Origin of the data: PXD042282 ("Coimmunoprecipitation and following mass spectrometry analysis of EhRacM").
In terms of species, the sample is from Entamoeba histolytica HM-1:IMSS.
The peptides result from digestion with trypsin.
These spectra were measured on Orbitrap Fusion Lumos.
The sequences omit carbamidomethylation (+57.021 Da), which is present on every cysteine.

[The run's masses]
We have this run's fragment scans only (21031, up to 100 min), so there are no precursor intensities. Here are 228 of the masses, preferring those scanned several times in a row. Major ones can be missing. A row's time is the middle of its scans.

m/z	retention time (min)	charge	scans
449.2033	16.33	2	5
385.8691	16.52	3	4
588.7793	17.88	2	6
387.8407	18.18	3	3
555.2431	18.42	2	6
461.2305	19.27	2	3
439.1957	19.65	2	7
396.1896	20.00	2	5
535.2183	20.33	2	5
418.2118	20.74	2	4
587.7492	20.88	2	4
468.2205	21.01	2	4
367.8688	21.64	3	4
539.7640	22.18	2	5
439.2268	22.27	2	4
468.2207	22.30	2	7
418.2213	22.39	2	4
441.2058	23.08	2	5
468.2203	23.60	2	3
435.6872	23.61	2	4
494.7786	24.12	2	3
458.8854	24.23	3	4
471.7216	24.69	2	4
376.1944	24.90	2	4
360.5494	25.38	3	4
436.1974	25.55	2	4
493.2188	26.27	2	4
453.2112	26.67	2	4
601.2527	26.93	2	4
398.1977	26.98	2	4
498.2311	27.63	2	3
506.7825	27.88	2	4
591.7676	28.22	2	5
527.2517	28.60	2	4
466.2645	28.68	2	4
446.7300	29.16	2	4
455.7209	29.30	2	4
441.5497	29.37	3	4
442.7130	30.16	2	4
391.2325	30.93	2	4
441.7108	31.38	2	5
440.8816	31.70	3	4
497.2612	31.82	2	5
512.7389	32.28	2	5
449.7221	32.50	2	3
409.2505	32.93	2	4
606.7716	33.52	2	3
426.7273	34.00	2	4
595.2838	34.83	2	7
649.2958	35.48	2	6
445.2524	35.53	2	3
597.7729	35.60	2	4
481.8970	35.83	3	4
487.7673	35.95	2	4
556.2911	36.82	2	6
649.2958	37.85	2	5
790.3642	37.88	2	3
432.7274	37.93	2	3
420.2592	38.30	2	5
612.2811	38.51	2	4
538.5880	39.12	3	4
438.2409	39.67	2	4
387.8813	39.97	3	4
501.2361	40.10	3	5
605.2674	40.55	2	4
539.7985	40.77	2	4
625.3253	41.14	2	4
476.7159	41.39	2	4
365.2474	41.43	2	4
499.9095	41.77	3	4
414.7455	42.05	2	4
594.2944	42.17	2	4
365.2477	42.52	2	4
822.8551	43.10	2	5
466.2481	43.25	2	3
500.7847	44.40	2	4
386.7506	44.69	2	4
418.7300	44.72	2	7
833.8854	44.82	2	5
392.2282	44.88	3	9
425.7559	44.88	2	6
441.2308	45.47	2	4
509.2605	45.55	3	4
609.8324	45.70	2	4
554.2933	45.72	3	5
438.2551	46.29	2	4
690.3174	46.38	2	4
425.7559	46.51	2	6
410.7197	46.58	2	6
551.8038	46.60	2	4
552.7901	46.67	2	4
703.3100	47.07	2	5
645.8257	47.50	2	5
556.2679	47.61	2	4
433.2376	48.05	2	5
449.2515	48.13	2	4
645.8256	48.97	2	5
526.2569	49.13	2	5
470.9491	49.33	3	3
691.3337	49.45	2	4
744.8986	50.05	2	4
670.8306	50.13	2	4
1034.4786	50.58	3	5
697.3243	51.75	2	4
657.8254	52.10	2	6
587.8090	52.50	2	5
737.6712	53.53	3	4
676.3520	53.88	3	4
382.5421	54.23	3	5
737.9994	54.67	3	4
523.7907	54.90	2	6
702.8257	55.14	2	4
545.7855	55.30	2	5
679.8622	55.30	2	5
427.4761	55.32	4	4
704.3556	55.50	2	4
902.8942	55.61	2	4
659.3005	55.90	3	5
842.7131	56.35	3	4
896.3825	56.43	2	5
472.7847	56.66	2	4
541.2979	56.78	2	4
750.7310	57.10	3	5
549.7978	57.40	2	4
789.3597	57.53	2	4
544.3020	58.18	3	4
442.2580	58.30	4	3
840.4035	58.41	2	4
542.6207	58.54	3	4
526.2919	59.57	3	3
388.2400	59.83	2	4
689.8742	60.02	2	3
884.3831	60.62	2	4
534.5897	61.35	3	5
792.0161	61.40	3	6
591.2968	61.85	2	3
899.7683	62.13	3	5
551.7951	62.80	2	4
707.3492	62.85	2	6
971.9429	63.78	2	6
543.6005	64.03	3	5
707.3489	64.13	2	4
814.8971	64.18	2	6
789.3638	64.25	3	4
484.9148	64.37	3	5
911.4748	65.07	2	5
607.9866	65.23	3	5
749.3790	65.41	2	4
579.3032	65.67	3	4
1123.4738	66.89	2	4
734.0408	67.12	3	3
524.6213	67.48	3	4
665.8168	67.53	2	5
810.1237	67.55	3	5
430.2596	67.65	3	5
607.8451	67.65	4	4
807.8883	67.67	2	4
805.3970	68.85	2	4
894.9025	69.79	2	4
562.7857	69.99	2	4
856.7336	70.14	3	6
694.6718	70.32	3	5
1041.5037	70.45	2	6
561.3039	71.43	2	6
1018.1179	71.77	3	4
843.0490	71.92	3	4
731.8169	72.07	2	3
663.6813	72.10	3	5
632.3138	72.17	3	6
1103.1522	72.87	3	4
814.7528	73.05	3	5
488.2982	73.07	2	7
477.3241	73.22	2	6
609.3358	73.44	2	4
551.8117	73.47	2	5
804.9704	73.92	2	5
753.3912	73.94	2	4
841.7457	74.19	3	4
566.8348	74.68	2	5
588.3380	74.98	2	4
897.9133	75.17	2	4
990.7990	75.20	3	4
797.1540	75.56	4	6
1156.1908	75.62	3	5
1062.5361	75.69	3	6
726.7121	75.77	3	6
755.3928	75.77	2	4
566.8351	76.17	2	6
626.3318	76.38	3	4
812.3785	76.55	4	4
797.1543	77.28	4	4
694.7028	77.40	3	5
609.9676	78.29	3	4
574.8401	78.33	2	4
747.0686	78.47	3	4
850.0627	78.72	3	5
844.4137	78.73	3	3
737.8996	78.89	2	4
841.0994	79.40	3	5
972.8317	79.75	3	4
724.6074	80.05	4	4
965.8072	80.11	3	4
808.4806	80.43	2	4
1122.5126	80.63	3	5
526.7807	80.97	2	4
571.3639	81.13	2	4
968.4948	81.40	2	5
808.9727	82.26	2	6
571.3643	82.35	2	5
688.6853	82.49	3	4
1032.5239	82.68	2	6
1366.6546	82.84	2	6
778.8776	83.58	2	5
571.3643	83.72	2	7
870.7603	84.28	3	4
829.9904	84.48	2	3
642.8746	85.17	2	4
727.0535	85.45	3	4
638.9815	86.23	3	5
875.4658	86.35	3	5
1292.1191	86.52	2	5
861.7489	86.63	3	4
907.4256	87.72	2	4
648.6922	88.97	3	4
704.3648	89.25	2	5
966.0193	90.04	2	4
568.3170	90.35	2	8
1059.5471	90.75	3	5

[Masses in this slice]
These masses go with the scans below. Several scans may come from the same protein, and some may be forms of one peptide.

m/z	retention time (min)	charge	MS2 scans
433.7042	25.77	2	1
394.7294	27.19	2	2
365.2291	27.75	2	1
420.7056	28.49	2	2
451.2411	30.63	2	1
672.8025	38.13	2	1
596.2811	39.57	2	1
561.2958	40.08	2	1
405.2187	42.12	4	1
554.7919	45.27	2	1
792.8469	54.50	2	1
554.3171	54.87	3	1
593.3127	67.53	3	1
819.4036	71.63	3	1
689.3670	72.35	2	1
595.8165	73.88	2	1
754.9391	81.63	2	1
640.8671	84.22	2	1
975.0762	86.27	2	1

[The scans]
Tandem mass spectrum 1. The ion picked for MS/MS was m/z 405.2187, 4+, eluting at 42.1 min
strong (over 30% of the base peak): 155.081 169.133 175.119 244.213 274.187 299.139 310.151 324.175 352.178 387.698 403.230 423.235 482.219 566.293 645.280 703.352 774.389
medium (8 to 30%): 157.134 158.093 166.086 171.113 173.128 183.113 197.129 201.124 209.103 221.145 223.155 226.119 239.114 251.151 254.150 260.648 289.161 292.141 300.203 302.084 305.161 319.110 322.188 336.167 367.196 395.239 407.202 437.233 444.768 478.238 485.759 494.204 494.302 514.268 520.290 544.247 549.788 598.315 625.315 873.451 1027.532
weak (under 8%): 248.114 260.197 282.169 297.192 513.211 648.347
Marked peaks:
y1	175.119
y2	274.187
y3	403.230
y4	566.293
y5	703.352
y5(2+)	352.178
y6	774.389
y6(2+)	387.698
y7	873.451
y7(2+)	437.233
y8(2+)	485.759
y8(3+)	324.175
y9	1027.532
y9(2+)	514.268
y10(2+)	549.788
y11(2+)	598.315
b3	310.151
b4	423.235
b5	520.290
b5(2+)	260.648
b7	648.347
y1-NH3	158.093
b2-H2O	155.081
b3-H2O	292.141
a4	395.239
internal PV-CO	169.133
internal VA	171.113
internal PV	197.129
internal AH	209.103
internal HI-CO	223.155
internal PAG	226.119
internal TH	239.114
internal HI	251.151
internal GPV	254.150
Suggested sequence: ATHIPAGPVAHYEVR
Match confidence: 99%
Source protein: Acyl-CoA synthetase, putative (EHI_135740, C4M964)

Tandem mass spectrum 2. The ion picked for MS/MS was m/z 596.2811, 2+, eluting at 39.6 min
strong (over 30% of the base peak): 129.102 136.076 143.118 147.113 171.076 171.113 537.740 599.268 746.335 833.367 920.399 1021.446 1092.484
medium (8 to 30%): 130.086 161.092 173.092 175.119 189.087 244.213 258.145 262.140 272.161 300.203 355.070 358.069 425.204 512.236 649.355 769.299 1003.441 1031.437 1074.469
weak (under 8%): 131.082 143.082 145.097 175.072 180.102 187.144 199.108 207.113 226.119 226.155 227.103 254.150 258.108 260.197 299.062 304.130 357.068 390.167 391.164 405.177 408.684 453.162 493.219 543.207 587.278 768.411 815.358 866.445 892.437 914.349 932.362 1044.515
Marked peaks:
y1	147.113
y2	262.140
y3	425.204
y4	512.236
y5	599.268
y6	746.335
y7	833.367
y8	920.399
y9	1021.446
y10	1092.484
b2	171.113
b3	272.161
y1-H2O	129.102
y1-NH3	130.086
y7-H2O	815.358
y9-H2O	1003.441
y10-H2O	1074.469
y10-H2O(2+)	537.740
b3-H2O	254.150
a2	143.118
precursor-H2O(2+)	587.278
internal AT-CO	145.097
internal TS-CO	161.092
internal TS-H2O	171.076
internal AT	173.092
internal SS	175.072
internal TS	189.087
internal SSYD	453.162
Imm-Y	136.076
Suggested sequence: VATSSFSSYDK
Match confidence: 99%
Source protein: Uncharacterized protein (EHI_163570, C4M3T8)

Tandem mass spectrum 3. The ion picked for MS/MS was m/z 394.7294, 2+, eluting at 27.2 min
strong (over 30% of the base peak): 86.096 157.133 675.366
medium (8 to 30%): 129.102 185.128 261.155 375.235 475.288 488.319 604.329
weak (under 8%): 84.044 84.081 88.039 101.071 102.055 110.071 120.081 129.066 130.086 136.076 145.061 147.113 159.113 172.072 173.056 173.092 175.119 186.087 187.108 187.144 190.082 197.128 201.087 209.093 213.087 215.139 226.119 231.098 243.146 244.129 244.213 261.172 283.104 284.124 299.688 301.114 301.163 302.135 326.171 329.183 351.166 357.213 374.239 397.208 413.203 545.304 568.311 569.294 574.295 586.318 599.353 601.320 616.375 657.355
Marked peaks:
y1	147.113
y2	261.155
y3	374.239
y4	475.288
y5	604.329
y6	675.366
b2	185.128
y1-H2O	129.102
y1-NH3	130.086
y2-H2O	243.146
y2-NH3	244.129
y3-NH3	357.213
y5-H2O	586.318
y6-H2O	657.355
y6-H2O(2+)	329.183
b4-H2O	397.208
a2	157.133
internal AE-CO	173.092
internal TL-CO	187.144
internal TL-H2O	197.128
internal AE	201.087
internal ET-H2O	213.087
internal TL	215.139
internal ET	231.098
internal AET-H2O	284.124
internal AET	302.135
Imm-E-H2O	84.044
Imm-K-NH3	84.081
Imm-L/I	86.096
Imm-E	102.055
Suggested sequence: LAETLNK
Match confidence: 99%
Source protein: PPi-type phosphoenolpyruvate carboxykinase 3 (PEPCK3, C4LWQ8) (or a close relative)

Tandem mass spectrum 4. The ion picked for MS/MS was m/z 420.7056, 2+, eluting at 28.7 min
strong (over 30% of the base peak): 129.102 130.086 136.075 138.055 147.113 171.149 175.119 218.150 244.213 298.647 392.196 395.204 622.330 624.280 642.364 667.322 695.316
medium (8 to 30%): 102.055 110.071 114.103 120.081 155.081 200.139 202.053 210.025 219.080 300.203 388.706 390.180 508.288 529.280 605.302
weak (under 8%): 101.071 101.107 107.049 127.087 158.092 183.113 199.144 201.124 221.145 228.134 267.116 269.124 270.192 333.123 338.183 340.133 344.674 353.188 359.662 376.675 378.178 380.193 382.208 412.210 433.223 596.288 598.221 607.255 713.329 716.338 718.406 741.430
Marked peaks:
y1	175.119
y2	338.183
y3	395.204
y4	508.288
y5	622.330
b2	219.080
b3	333.123
y1-NH3	158.092
y3-NH3	378.178
y5-NH3	605.302
y6-NH3(2+)	376.675
b2-CH4SO	155.081
b3-CH4SO	269.124
b4-CH4SO	382.208
precursor-CH4SO(2+)	388.706
Imm-Y	136.075
Suggested sequence: AM(ox)NLGYR
Match confidence: 99%
Source protein: Acyl-CoA synthetase, putative (EHI_135740, C4M964)

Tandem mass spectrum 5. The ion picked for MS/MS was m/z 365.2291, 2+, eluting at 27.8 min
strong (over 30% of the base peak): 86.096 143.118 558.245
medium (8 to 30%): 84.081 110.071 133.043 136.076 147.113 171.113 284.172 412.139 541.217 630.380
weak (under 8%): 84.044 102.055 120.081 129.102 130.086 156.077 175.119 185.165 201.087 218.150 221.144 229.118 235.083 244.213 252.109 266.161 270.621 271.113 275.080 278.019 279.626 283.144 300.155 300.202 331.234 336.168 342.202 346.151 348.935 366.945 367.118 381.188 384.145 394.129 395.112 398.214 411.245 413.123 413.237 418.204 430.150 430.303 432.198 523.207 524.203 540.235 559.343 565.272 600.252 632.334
Marked peaks:
y1	147.113
y2	218.150
y3	331.234
y4	430.303
y5	559.343
y6	630.380
b2	171.113
b3	300.155
y1-H2O	129.102
y1-NH3	130.086
a2	143.118
internal AE	201.087
internal EV	229.118
internal EVI	342.202
internal AEVI	413.237
Imm-E-H2O	84.044
Imm-K-NH3	84.081
Imm-L/I	86.096
Imm-E	102.055
Suggested sequence: VAEVIAK
Match confidence: 99%
Source protein: Acyl-CoA synthetase, putative (EHI_135740, C4M964)

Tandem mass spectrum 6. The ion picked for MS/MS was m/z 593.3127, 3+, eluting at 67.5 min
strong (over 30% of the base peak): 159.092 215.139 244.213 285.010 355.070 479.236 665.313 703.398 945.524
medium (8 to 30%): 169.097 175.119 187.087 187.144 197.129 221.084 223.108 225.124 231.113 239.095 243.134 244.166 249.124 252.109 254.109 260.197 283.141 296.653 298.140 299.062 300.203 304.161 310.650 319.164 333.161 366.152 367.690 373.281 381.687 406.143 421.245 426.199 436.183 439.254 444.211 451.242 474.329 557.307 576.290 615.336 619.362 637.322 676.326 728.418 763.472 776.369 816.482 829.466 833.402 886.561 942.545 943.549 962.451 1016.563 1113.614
Marked peaks:
y2	260.197
y3	373.281
y3(2+)	187.144
y4	474.329
y6	703.398
y7	816.482
y8	945.524
y9	1016.563
y10	1113.614
y10(2+)	557.307
b3	252.109
b4	366.152
b5	479.236
b6	665.313
b6(2+)	333.161
b7(2+)	381.687
b8	833.402
b9	962.451
a5	451.242
a6	637.322
internal PAE	298.140
internal INDT	444.211
Imm-W	159.092
Suggested sequence: GGHNIWPAEINDTLIK
Match confidence: 99%
Source protein: Acyl-CoA synthetase, putative (EHI_135740, C4M964)
Apparently also in the isolation window: ELLTIEELPK, charge 2, m/z 592.84; its peaks: b2 243.134, y2 244.166, y5 615.336, y6 728.418, y7 829.466, y8 942.545

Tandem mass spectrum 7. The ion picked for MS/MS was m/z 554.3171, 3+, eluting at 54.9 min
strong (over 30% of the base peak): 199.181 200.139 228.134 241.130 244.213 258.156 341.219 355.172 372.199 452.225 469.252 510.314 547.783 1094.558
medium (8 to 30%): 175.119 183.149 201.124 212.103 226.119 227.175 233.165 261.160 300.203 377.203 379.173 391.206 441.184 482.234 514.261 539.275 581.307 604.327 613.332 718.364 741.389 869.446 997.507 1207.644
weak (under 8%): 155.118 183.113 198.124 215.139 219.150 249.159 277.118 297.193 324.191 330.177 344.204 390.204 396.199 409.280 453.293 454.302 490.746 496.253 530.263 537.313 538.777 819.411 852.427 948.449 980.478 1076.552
Marked peaks:
y3	377.203
y4	514.261
y5	613.332
y6	741.389
y7	869.446
y8	997.507
y9	1094.558
y9(2+)	547.783
y10	1207.644
y10(2+)	604.327
b2	227.175
b3	341.219
b4	454.302
y4-H2O	496.253
y7-NH3	852.427
y8-NH3	980.478
y8-NH3(2+)	490.746
y9-H2O	1076.552
y9-H2O(2+)	538.777
y9-NH3(2+)	539.275
b3-NH3	324.191
a2	199.181
internal PQQQ	482.234
internal PQQQV	581.307
internal PQQQVH	718.364
Suggested sequence: IINLLPQQQVHTEK
Match confidence: 99%
Source protein: Acyl-CoA synthetase, putative (EHI_135740, C4M964)

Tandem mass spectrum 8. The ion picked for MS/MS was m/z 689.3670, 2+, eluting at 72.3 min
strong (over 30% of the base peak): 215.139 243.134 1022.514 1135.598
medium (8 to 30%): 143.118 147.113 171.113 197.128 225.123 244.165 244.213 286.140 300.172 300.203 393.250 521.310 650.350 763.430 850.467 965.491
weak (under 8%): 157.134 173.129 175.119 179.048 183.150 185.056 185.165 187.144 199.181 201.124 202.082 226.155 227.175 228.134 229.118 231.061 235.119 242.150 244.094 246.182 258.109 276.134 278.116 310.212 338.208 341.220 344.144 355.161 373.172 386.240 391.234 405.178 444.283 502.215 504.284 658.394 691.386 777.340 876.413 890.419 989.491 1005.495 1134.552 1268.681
Marked peaks:
y1	147.113
y2	246.182
y3	393.250
y4	521.310
y5	650.350
y6	763.430
y7	850.467
y8	965.491
y9	1022.514
y10	1135.598
b2	243.134
y4-NH3	504.284
y9-NH3	1005.495
b2-H2O	225.123
b3-H2O	338.208
a2	215.139
internal IG-CO	143.118
internal IG	171.113
internal SL-CO	173.129
internal II-CO	199.181
internal SL	201.124
internal II	227.175
internal EQ	258.109
internal QF	276.134
internal IGD	286.140
internal IGDS	373.172
internal EQF	405.178
Suggested sequence: EIIGDSLEQFVK
Match confidence: 99%
Source protein: Uncharacterized protein (EHI_163570, C4M3T8)

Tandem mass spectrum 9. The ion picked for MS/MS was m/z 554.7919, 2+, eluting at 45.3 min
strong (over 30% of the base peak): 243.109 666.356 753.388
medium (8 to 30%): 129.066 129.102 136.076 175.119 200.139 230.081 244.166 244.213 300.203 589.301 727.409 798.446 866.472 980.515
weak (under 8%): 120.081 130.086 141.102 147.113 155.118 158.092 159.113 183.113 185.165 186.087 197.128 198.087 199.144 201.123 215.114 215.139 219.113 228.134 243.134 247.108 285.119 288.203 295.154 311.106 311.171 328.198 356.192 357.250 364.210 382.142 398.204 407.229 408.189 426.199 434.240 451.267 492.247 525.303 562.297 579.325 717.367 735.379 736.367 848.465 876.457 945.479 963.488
Marked peaks:
y1	175.119
y2	288.203
y3	451.267
y4	579.325
y5	666.356
y6	753.388
y7	866.472
y8	980.515
b2	129.066
b3	243.109
b4	356.192
y1-NH3	158.092
y3-NH3	434.240
y4-NH3	562.297
y6-H2O	735.379
y6-NH3	736.367
y7-H2O	848.465
y8-NH3	963.488
b5-NH3	426.199
a3	215.114
a4	328.198
internal LS-H2O	183.113
internal AN	186.087
internal NL-CO	200.139
internal LS	201.123
internal NL	228.134
internal SQYL	492.247
Imm-Y	136.076
Suggested sequence: GANLSSQYLR
Match confidence: 99%
Source protein: PPi-type phosphoenolpyruvate carboxykinase 3 (PEPCK3, C4LWQ8)

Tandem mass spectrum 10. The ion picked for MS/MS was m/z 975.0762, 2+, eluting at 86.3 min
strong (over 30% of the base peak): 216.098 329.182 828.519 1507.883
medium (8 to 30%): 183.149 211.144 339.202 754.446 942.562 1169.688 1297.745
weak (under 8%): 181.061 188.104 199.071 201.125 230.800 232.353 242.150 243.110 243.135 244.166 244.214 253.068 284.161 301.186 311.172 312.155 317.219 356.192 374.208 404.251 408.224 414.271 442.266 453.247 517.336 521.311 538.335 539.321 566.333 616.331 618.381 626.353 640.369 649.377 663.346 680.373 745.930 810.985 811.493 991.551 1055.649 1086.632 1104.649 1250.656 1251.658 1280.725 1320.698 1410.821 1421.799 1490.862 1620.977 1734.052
Marked peaks:
y3	317.219
y4	404.251
y5	517.336
y6	618.381
y8	828.519
y9	942.562
y10	1055.649
y11	1169.688
y12	1297.745
y12(2+)	649.377
y13	1410.821
y14	1507.883
y14(2+)	754.446
y15	1620.977
y15(2+)	810.985
y16	1734.052
b2	216.098
b3	329.182
b4	442.266
b5	539.321
y8-NH3	811.493
y12-NH3	1280.725
y12-H2O(2+)	640.369
y14-NH3	1490.862
y14-NH3(2+)	745.930
b2-NH3	199.071
b3-H2O	311.172
b3-NH3	312.155
b5-H2O	521.311
a2	188.104
a3	301.186
a4	414.271
internal LP-CO	183.149
internal LS	201.125
internal LP	211.144
internal QL	242.150
internal QN	243.110
internal PIQ	339.202
internal IQN	356.192
internal PIQN	453.247
internal PIQNI	566.333
internal PIQNIN	680.373
Suggested sequence: SQLLPIQNINPLTLSGLK
Match confidence: 99%
Source protein: Uncharacterized protein (EHI_163570, C4M3T8)

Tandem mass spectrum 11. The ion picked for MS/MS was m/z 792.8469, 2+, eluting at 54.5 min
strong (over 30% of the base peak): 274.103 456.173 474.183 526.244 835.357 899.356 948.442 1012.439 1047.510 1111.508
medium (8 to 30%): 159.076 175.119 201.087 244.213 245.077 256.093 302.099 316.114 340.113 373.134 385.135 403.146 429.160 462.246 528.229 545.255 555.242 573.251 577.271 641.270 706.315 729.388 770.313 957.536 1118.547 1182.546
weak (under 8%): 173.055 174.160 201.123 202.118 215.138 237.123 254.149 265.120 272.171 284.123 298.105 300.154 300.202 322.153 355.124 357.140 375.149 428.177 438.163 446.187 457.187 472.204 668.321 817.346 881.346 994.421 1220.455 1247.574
Marked peaks:
y1	175.119
y2	322.153
y4	526.244
y5	641.270
y6	770.313
y7	899.356
y8	1012.439
y9	1111.508
y10	1182.546
b2	159.076
b3	274.103
b4	403.146
b5	474.183
b6	573.251
y4-CH4SO	462.246
y5-CH4SO	577.271
y6-CH4SO	706.315
y7-CH4SO	835.357
y7-H2O	881.346
y8-CH4SO	948.442
y8-H2O	994.421
y9-CH4SO	1047.510
y10-CH4SO	1118.547
b3-H2O	256.093
b4-H2O	385.135
b5-H2O	456.173
b6-H2O	555.242
b7-H2O	668.321
a4	375.149
a5	446.187
a6	545.255
internal GD	173.055
internal EA	201.087
internal DE	245.077
internal DEA-H2O	298.105
internal EAV	300.154
internal GDE	302.099
internal DEA	316.114
internal GDEA	373.134
Suggested sequence: TGDEAVLEEDGFM(ox)R
Match confidence: 99%
Source protein: Acyl-CoA synthetase, putative (EHI_135740, C4M964)

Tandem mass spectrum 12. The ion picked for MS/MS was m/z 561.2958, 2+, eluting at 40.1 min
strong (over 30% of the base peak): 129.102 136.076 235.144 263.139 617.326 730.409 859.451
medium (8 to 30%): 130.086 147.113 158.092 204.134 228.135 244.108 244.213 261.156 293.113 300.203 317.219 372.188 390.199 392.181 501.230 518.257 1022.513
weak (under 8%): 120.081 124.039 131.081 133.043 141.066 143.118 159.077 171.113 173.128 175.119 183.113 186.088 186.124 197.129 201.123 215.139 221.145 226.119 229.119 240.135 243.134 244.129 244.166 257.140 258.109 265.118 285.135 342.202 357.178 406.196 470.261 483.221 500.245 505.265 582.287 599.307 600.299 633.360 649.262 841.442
Marked peaks:
y1	147.113
y2	261.156
y3	390.199
y4	518.257
y5	617.326
y6	730.409
y7	859.451
y8	1022.513
b2	263.139
b3	392.181
b4	505.265
y1-H2O	129.102
y1-NH3	130.086
y2-NH3	244.129
y3-H2O	372.188
y4-H2O	500.245
y4-NH3	501.230
y5-NH3	600.299
y7-H2O	841.442
a2	235.144
internal EI-CO	215.139
internal VQ	228.135
internal EI	243.134
internal QE	258.109
internal YE-CO	265.118
internal YE	293.113
internal EIV	342.202
internal VQE	357.178
internal YEI	406.196
internal EIVQ	470.261
Imm-Y	136.076
Suggested sequence: VYEIVQENK
Match confidence: 99%
Source protein: Acyl-CoA synthetase, putative (EHI_135740, C4M964)

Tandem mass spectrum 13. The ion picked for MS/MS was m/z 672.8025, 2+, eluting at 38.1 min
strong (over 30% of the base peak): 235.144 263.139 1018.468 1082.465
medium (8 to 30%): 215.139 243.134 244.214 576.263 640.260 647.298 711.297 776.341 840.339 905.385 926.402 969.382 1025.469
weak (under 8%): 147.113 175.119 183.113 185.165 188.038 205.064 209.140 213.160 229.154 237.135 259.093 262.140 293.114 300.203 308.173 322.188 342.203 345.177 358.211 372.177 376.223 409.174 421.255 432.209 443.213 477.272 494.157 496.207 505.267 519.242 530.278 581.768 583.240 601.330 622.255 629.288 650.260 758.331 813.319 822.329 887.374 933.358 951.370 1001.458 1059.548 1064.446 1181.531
Marked peaks:
y1	147.113
y2	262.140
y3	409.174
y4	496.207
y5	583.240
y6	640.260
y7	711.297
y8	840.339
y9	969.382
y10	1082.465
y11	1181.531
b2	263.139
b3	376.223
b4	505.267
y3-CH4SO	345.177
y4-CH4SO	432.209
y5-CH4SO	519.242
y6-CH4SO	576.263
y6-H2O	622.255
y7-CH4SO	647.298
y8-CH4SO	776.341
y8-H2O	822.329
y9-CH4SO	905.385
y9-H2O	951.370
y10-CH4SO	1018.468
y10-H2O	1064.446
b3-H2O	358.211
a2	235.144
a4	477.272
internal VL-CO	185.165
internal VL	213.160
internal LE-CO	215.139
internal LE	243.134
internal EE	259.093
internal VLE	342.203
internal LEE	372.177
internal LEEA	443.213
Suggested sequence: YVLEEAGSSM(ox)DK
Match confidence: 99%
Source protein: Endoribonuclease L-PSP, putative (EHI_087570, C4LXT9)

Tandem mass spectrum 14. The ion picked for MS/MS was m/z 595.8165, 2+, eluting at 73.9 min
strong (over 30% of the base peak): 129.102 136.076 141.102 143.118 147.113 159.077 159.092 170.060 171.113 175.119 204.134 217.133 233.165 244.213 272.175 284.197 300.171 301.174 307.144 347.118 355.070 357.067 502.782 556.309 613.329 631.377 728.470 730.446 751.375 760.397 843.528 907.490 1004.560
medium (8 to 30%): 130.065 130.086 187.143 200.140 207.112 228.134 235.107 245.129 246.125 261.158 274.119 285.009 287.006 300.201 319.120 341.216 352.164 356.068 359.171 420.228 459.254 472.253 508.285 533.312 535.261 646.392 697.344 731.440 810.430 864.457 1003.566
Marked peaks:
y1	147.113
y2	307.144
y3	420.228
y4	533.312
y5	646.392
y8	1004.560
y8(2+)	502.782
y1-H2O	129.102
y1-NH3	130.086
a2	159.077
Suggested sequence: DAPFNLLICK
Match confidence: 99%
Source protein: Acyl-CoA synthetase, putative (EHI_135740, C4M964)

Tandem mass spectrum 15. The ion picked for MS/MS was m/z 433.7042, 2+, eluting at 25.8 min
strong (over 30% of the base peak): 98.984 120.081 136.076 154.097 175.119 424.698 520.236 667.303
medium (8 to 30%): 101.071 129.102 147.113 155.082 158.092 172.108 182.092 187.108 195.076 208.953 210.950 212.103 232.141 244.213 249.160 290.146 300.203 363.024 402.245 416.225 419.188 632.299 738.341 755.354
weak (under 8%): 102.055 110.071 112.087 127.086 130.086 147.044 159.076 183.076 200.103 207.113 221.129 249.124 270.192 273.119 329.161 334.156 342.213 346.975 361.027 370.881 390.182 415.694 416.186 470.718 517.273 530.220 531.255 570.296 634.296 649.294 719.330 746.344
Marked peaks:
y1	175.119
y2	290.146
y3	419.188
y4	520.236
y5	667.303
y5(2+)	334.156
y6	738.341
b2	200.103
y1-NH3	158.092
y2-NH3	273.119
y5-H2O	649.294
b2-H2O	182.092
b2-NH3	183.076
b3-H2O	329.161
a1	101.071
a2	172.108
precursor-H2O(2+)	424.698
internal FT-CO	221.129
internal FT	249.124
Imm-E	102.055
Imm-R-NH3	112.087
Imm-F	120.081
Suggested sequence: QAFTEDR
Match confidence: 99%
Source protein: Acyl-CoA synthetase, putative (EHI_135740, C4M964)

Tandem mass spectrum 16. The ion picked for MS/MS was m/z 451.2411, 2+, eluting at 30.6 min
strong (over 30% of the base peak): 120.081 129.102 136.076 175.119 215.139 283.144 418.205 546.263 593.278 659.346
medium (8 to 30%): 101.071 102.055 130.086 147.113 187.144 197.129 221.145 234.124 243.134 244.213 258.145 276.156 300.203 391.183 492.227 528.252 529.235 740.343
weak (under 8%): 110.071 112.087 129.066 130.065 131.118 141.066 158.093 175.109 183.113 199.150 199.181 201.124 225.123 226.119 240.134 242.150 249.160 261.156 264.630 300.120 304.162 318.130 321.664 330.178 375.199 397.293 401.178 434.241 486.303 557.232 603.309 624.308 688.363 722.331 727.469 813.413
Marked peaks:
y1	175.119
y2	304.162
y3	418.205
y4	546.263
y5	659.346
y5(2+)	330.178
b2	243.134
y1-NH3	158.093
y3-NH3	401.178
y4-H2O	528.252
y4-NH3	529.235
y4-H2O(2+)	264.630
y5-NH3(2+)	321.664
b2-H2O	225.123
a1	102.055
a2	215.139
Imm-Q	101.071
Imm-R-NH3	112.087
Suggested sequence: ELLQNER
Match confidence: 90%
Source protein: Acyl-CoA synthetase, putative (EHI_135740, C4M964)
Apparently also in the isolation window: YFTTDEK, charge 2, m/z 452.21; its peaks: y1 147.113, y2 276.156, y3 391.183, y4 492.227, y5 593.278, y6 740.343

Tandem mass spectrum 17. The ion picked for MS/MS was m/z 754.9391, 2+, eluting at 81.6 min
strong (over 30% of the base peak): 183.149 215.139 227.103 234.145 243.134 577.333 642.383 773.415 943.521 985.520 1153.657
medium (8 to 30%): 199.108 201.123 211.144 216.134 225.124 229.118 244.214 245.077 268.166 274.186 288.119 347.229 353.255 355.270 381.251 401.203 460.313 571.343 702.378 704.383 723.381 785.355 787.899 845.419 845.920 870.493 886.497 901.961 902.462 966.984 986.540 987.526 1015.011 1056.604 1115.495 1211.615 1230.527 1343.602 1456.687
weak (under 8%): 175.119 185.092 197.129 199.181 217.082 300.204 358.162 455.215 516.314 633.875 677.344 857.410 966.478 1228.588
Marked peaks:
y1	175.119
y2	274.186
y4	516.314
y6	702.378
y7	773.415
y8	886.497
y9	943.521
y10	1056.604
y11	1153.657
y11(2+)	577.333
y12(2+)	633.875
b2	243.134
b2-H2O	225.124
a2	215.139
internal PIG	268.166
internal LPIG	381.251
Suggested sequence: EILPIGLAGELEVR
Match confidence: 99%
Source protein: Acyl-CoA synthetase, putative (EHI_135740, C4M964)

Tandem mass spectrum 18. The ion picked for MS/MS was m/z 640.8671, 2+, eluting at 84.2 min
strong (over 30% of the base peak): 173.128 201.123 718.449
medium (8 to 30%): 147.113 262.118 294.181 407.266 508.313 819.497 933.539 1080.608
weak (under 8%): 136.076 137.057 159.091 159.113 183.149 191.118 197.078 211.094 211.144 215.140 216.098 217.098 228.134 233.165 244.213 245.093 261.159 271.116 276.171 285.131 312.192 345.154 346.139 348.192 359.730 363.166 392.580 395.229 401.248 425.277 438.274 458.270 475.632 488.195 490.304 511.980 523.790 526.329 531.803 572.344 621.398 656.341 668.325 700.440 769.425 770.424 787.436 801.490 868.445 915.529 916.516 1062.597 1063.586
Marked peaks:
y1	147.113
y2	294.181
y3	407.266
y4	508.313
y5	621.398
y6	718.449
y6(2+)	359.730
y7	819.497
y8	933.539
y9	1080.608
b2	201.123
b3	348.192
y2-H2O	276.171
y4-H2O	490.304
y6-H2O	700.440
y7-H2O	801.490
y7-H2O(2+)	401.248
y8-H2O	915.529
y8-NH3	916.516
y8-H2O(2+)	458.270
y9-H2O	1062.597
y9-NH3	1063.586
y9-H2O(2+)	531.803
a2	173.128
internal PL-CO	183.149
internal PL	211.144
internal LT	215.140
internal NT	216.098
internal IF-CO	233.165
internal IF	261.159
internal FN	262.118
internal TPL	312.192
internal FNT-H2O	345.154
internal FNT	363.166
internal PLTL	425.277
internal PLTLF	572.344
Suggested sequence: SIFNTPLTLFK
Match confidence: 99%
Source protein: Uncharacterized protein (EHI_163570, C4M3T8)

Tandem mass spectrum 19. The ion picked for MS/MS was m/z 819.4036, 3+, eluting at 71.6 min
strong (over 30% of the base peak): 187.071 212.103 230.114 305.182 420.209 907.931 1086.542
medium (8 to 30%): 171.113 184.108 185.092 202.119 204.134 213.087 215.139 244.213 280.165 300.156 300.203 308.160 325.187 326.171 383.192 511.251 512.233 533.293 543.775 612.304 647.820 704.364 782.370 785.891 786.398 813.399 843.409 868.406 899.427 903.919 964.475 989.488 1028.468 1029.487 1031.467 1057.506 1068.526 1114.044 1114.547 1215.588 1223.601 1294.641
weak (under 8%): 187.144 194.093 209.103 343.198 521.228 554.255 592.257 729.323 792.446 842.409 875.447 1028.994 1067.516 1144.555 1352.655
Marked peaks:
y2	204.134
y3	305.182
y4	420.209
y5	533.293
y8	875.447
y9	989.488
y10	1086.542
y10(2+)	543.775
y11	1223.601
y11(2+)	612.304
y12	1294.641
y12(2+)	647.820
y13(2+)	704.364
y14(2+)	785.891
y15(2+)	843.409
y16(2+)	907.931
y17(2+)	964.475
y18(2+)	1028.994
y19(2+)	1057.506
y20(2+)	1114.044
b2	230.114
b3	343.198
y10-H2O	1068.526
b2-H2O	212.103
b2-NH3	213.087
b3-H2O	325.187
b3-NH3	326.171
b4-NH3	383.192
b5-H2O	511.251
b5-NH3	512.233
b8-H2O	868.406
b9-H2O	1031.467
b10-H2O	1144.555
b11-H2O	1215.588
b12-H2O	1352.655
b14-H2O(2+)	782.370
b16-H2O(2+)	903.919
b19-H2O(2+)	1067.516
a2	202.119
precursor-H2O(3+)	813.399
internal LG	171.113
internal GE	187.071
internal TL-CO	187.144
internal AH	209.103
internal TL	215.139
internal LGE	300.156
internal IEDY	521.228
internal PNENV	554.255
y14(2+) M+1	786.398
y18(2+) M+1	1029.487
y20(2+) M+1	1114.547
Suggested sequence: QTLGEIEDYIAHPNENVIDTGK
Match confidence: 99%
Source protein: Acyl-CoA synthetase, putative (EHI_135740, C4M964)

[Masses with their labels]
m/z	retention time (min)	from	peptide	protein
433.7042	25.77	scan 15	QAFTEDR	Acyl-CoA synthetase, putative (C4M964)
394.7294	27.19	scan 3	LAETLNK	PEPCK3 (or a close relative)
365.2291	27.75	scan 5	VAEVIAK	Acyl-CoA synthetase, putative (C4M964)
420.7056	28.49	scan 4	AM(ox)NLGYR	Acyl-CoA synthetase, putative (C4M964)
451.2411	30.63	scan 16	ELLQNER	Acyl-CoA synthetase, putative (C4M964)
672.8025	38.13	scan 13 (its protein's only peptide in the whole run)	YVLEEAGSSM(ox)DK	Endoribonuclease L-PSP, putative (C4LXT9) (rests on one peptide)
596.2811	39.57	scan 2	VATSSFSSYDK	Uncharacterized protein (C4M3T8)
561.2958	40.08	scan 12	VYEIVQENK	Acyl-CoA synthetase, putative (C4M964)
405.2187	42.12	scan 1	ATHIPAGPVAHYEVR	Acyl-CoA synthetase, putative (C4M964)
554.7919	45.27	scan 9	GANLSSQYLR	PEPCK3
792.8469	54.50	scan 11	TGDEAVLEEDGFM(ox)R	Acyl-CoA synthetase, putative (C4M964)
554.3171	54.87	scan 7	IINLLPQQQVHTEK	Acyl-CoA synthetase, putative (C4M964)
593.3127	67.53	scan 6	GGHNIWPAEINDTLIK	Acyl-CoA synthetase, putative (C4M964)
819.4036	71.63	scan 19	QTLGEIEDYIAHPNENVIDTGK	Acyl-CoA synthetase, putative (C4M964)
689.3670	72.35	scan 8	EIIGDSLEQFVK	Uncharacterized protein (C4M3T8)
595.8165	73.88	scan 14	DAPFNLLICK	Acyl-CoA synthetase, putative (C4M964)
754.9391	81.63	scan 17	EILPIGLAGELEVR	Acyl-CoA synthetase, putative (C4M964)
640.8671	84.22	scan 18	SIFNTPLTLFK	Uncharacterized protein (C4M3T8)
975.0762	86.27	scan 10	SQLLPIQNINPLTLSGLK	Uncharacterized protein (C4M3T8)

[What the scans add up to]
- Scans 1, 4, 5, 6, 7, 11, 12, 14, 15, 16, 17 and 19: 12 peptides of Acyl-CoA synthetase, putative (EHI_135740, C4M964). These scans cover residues 181-187, 272-280, 355-369, 377-390, 407-413, 417-430, 442-457, 608-639, 836-842, 893-899 and 907-920 of its 1017 residues.
- Scans 2, 8, 10 and 18: 4 peptides of Uncharacterized protein (EHI_163570, C4M3T8). These scans cover residues 104-115, 250-260, 289-306 and 361-371 of its 380 residues.
- Scans 3 and 9: 2 peptides of PPi-type phosphoenolpyruvate carboxykinase 3 (PEPCK3, C4LWQ8). These scans cover residues 614-623 and 1110-1116 of its 1153 residues. 1 of the peptides could also come from a close relative.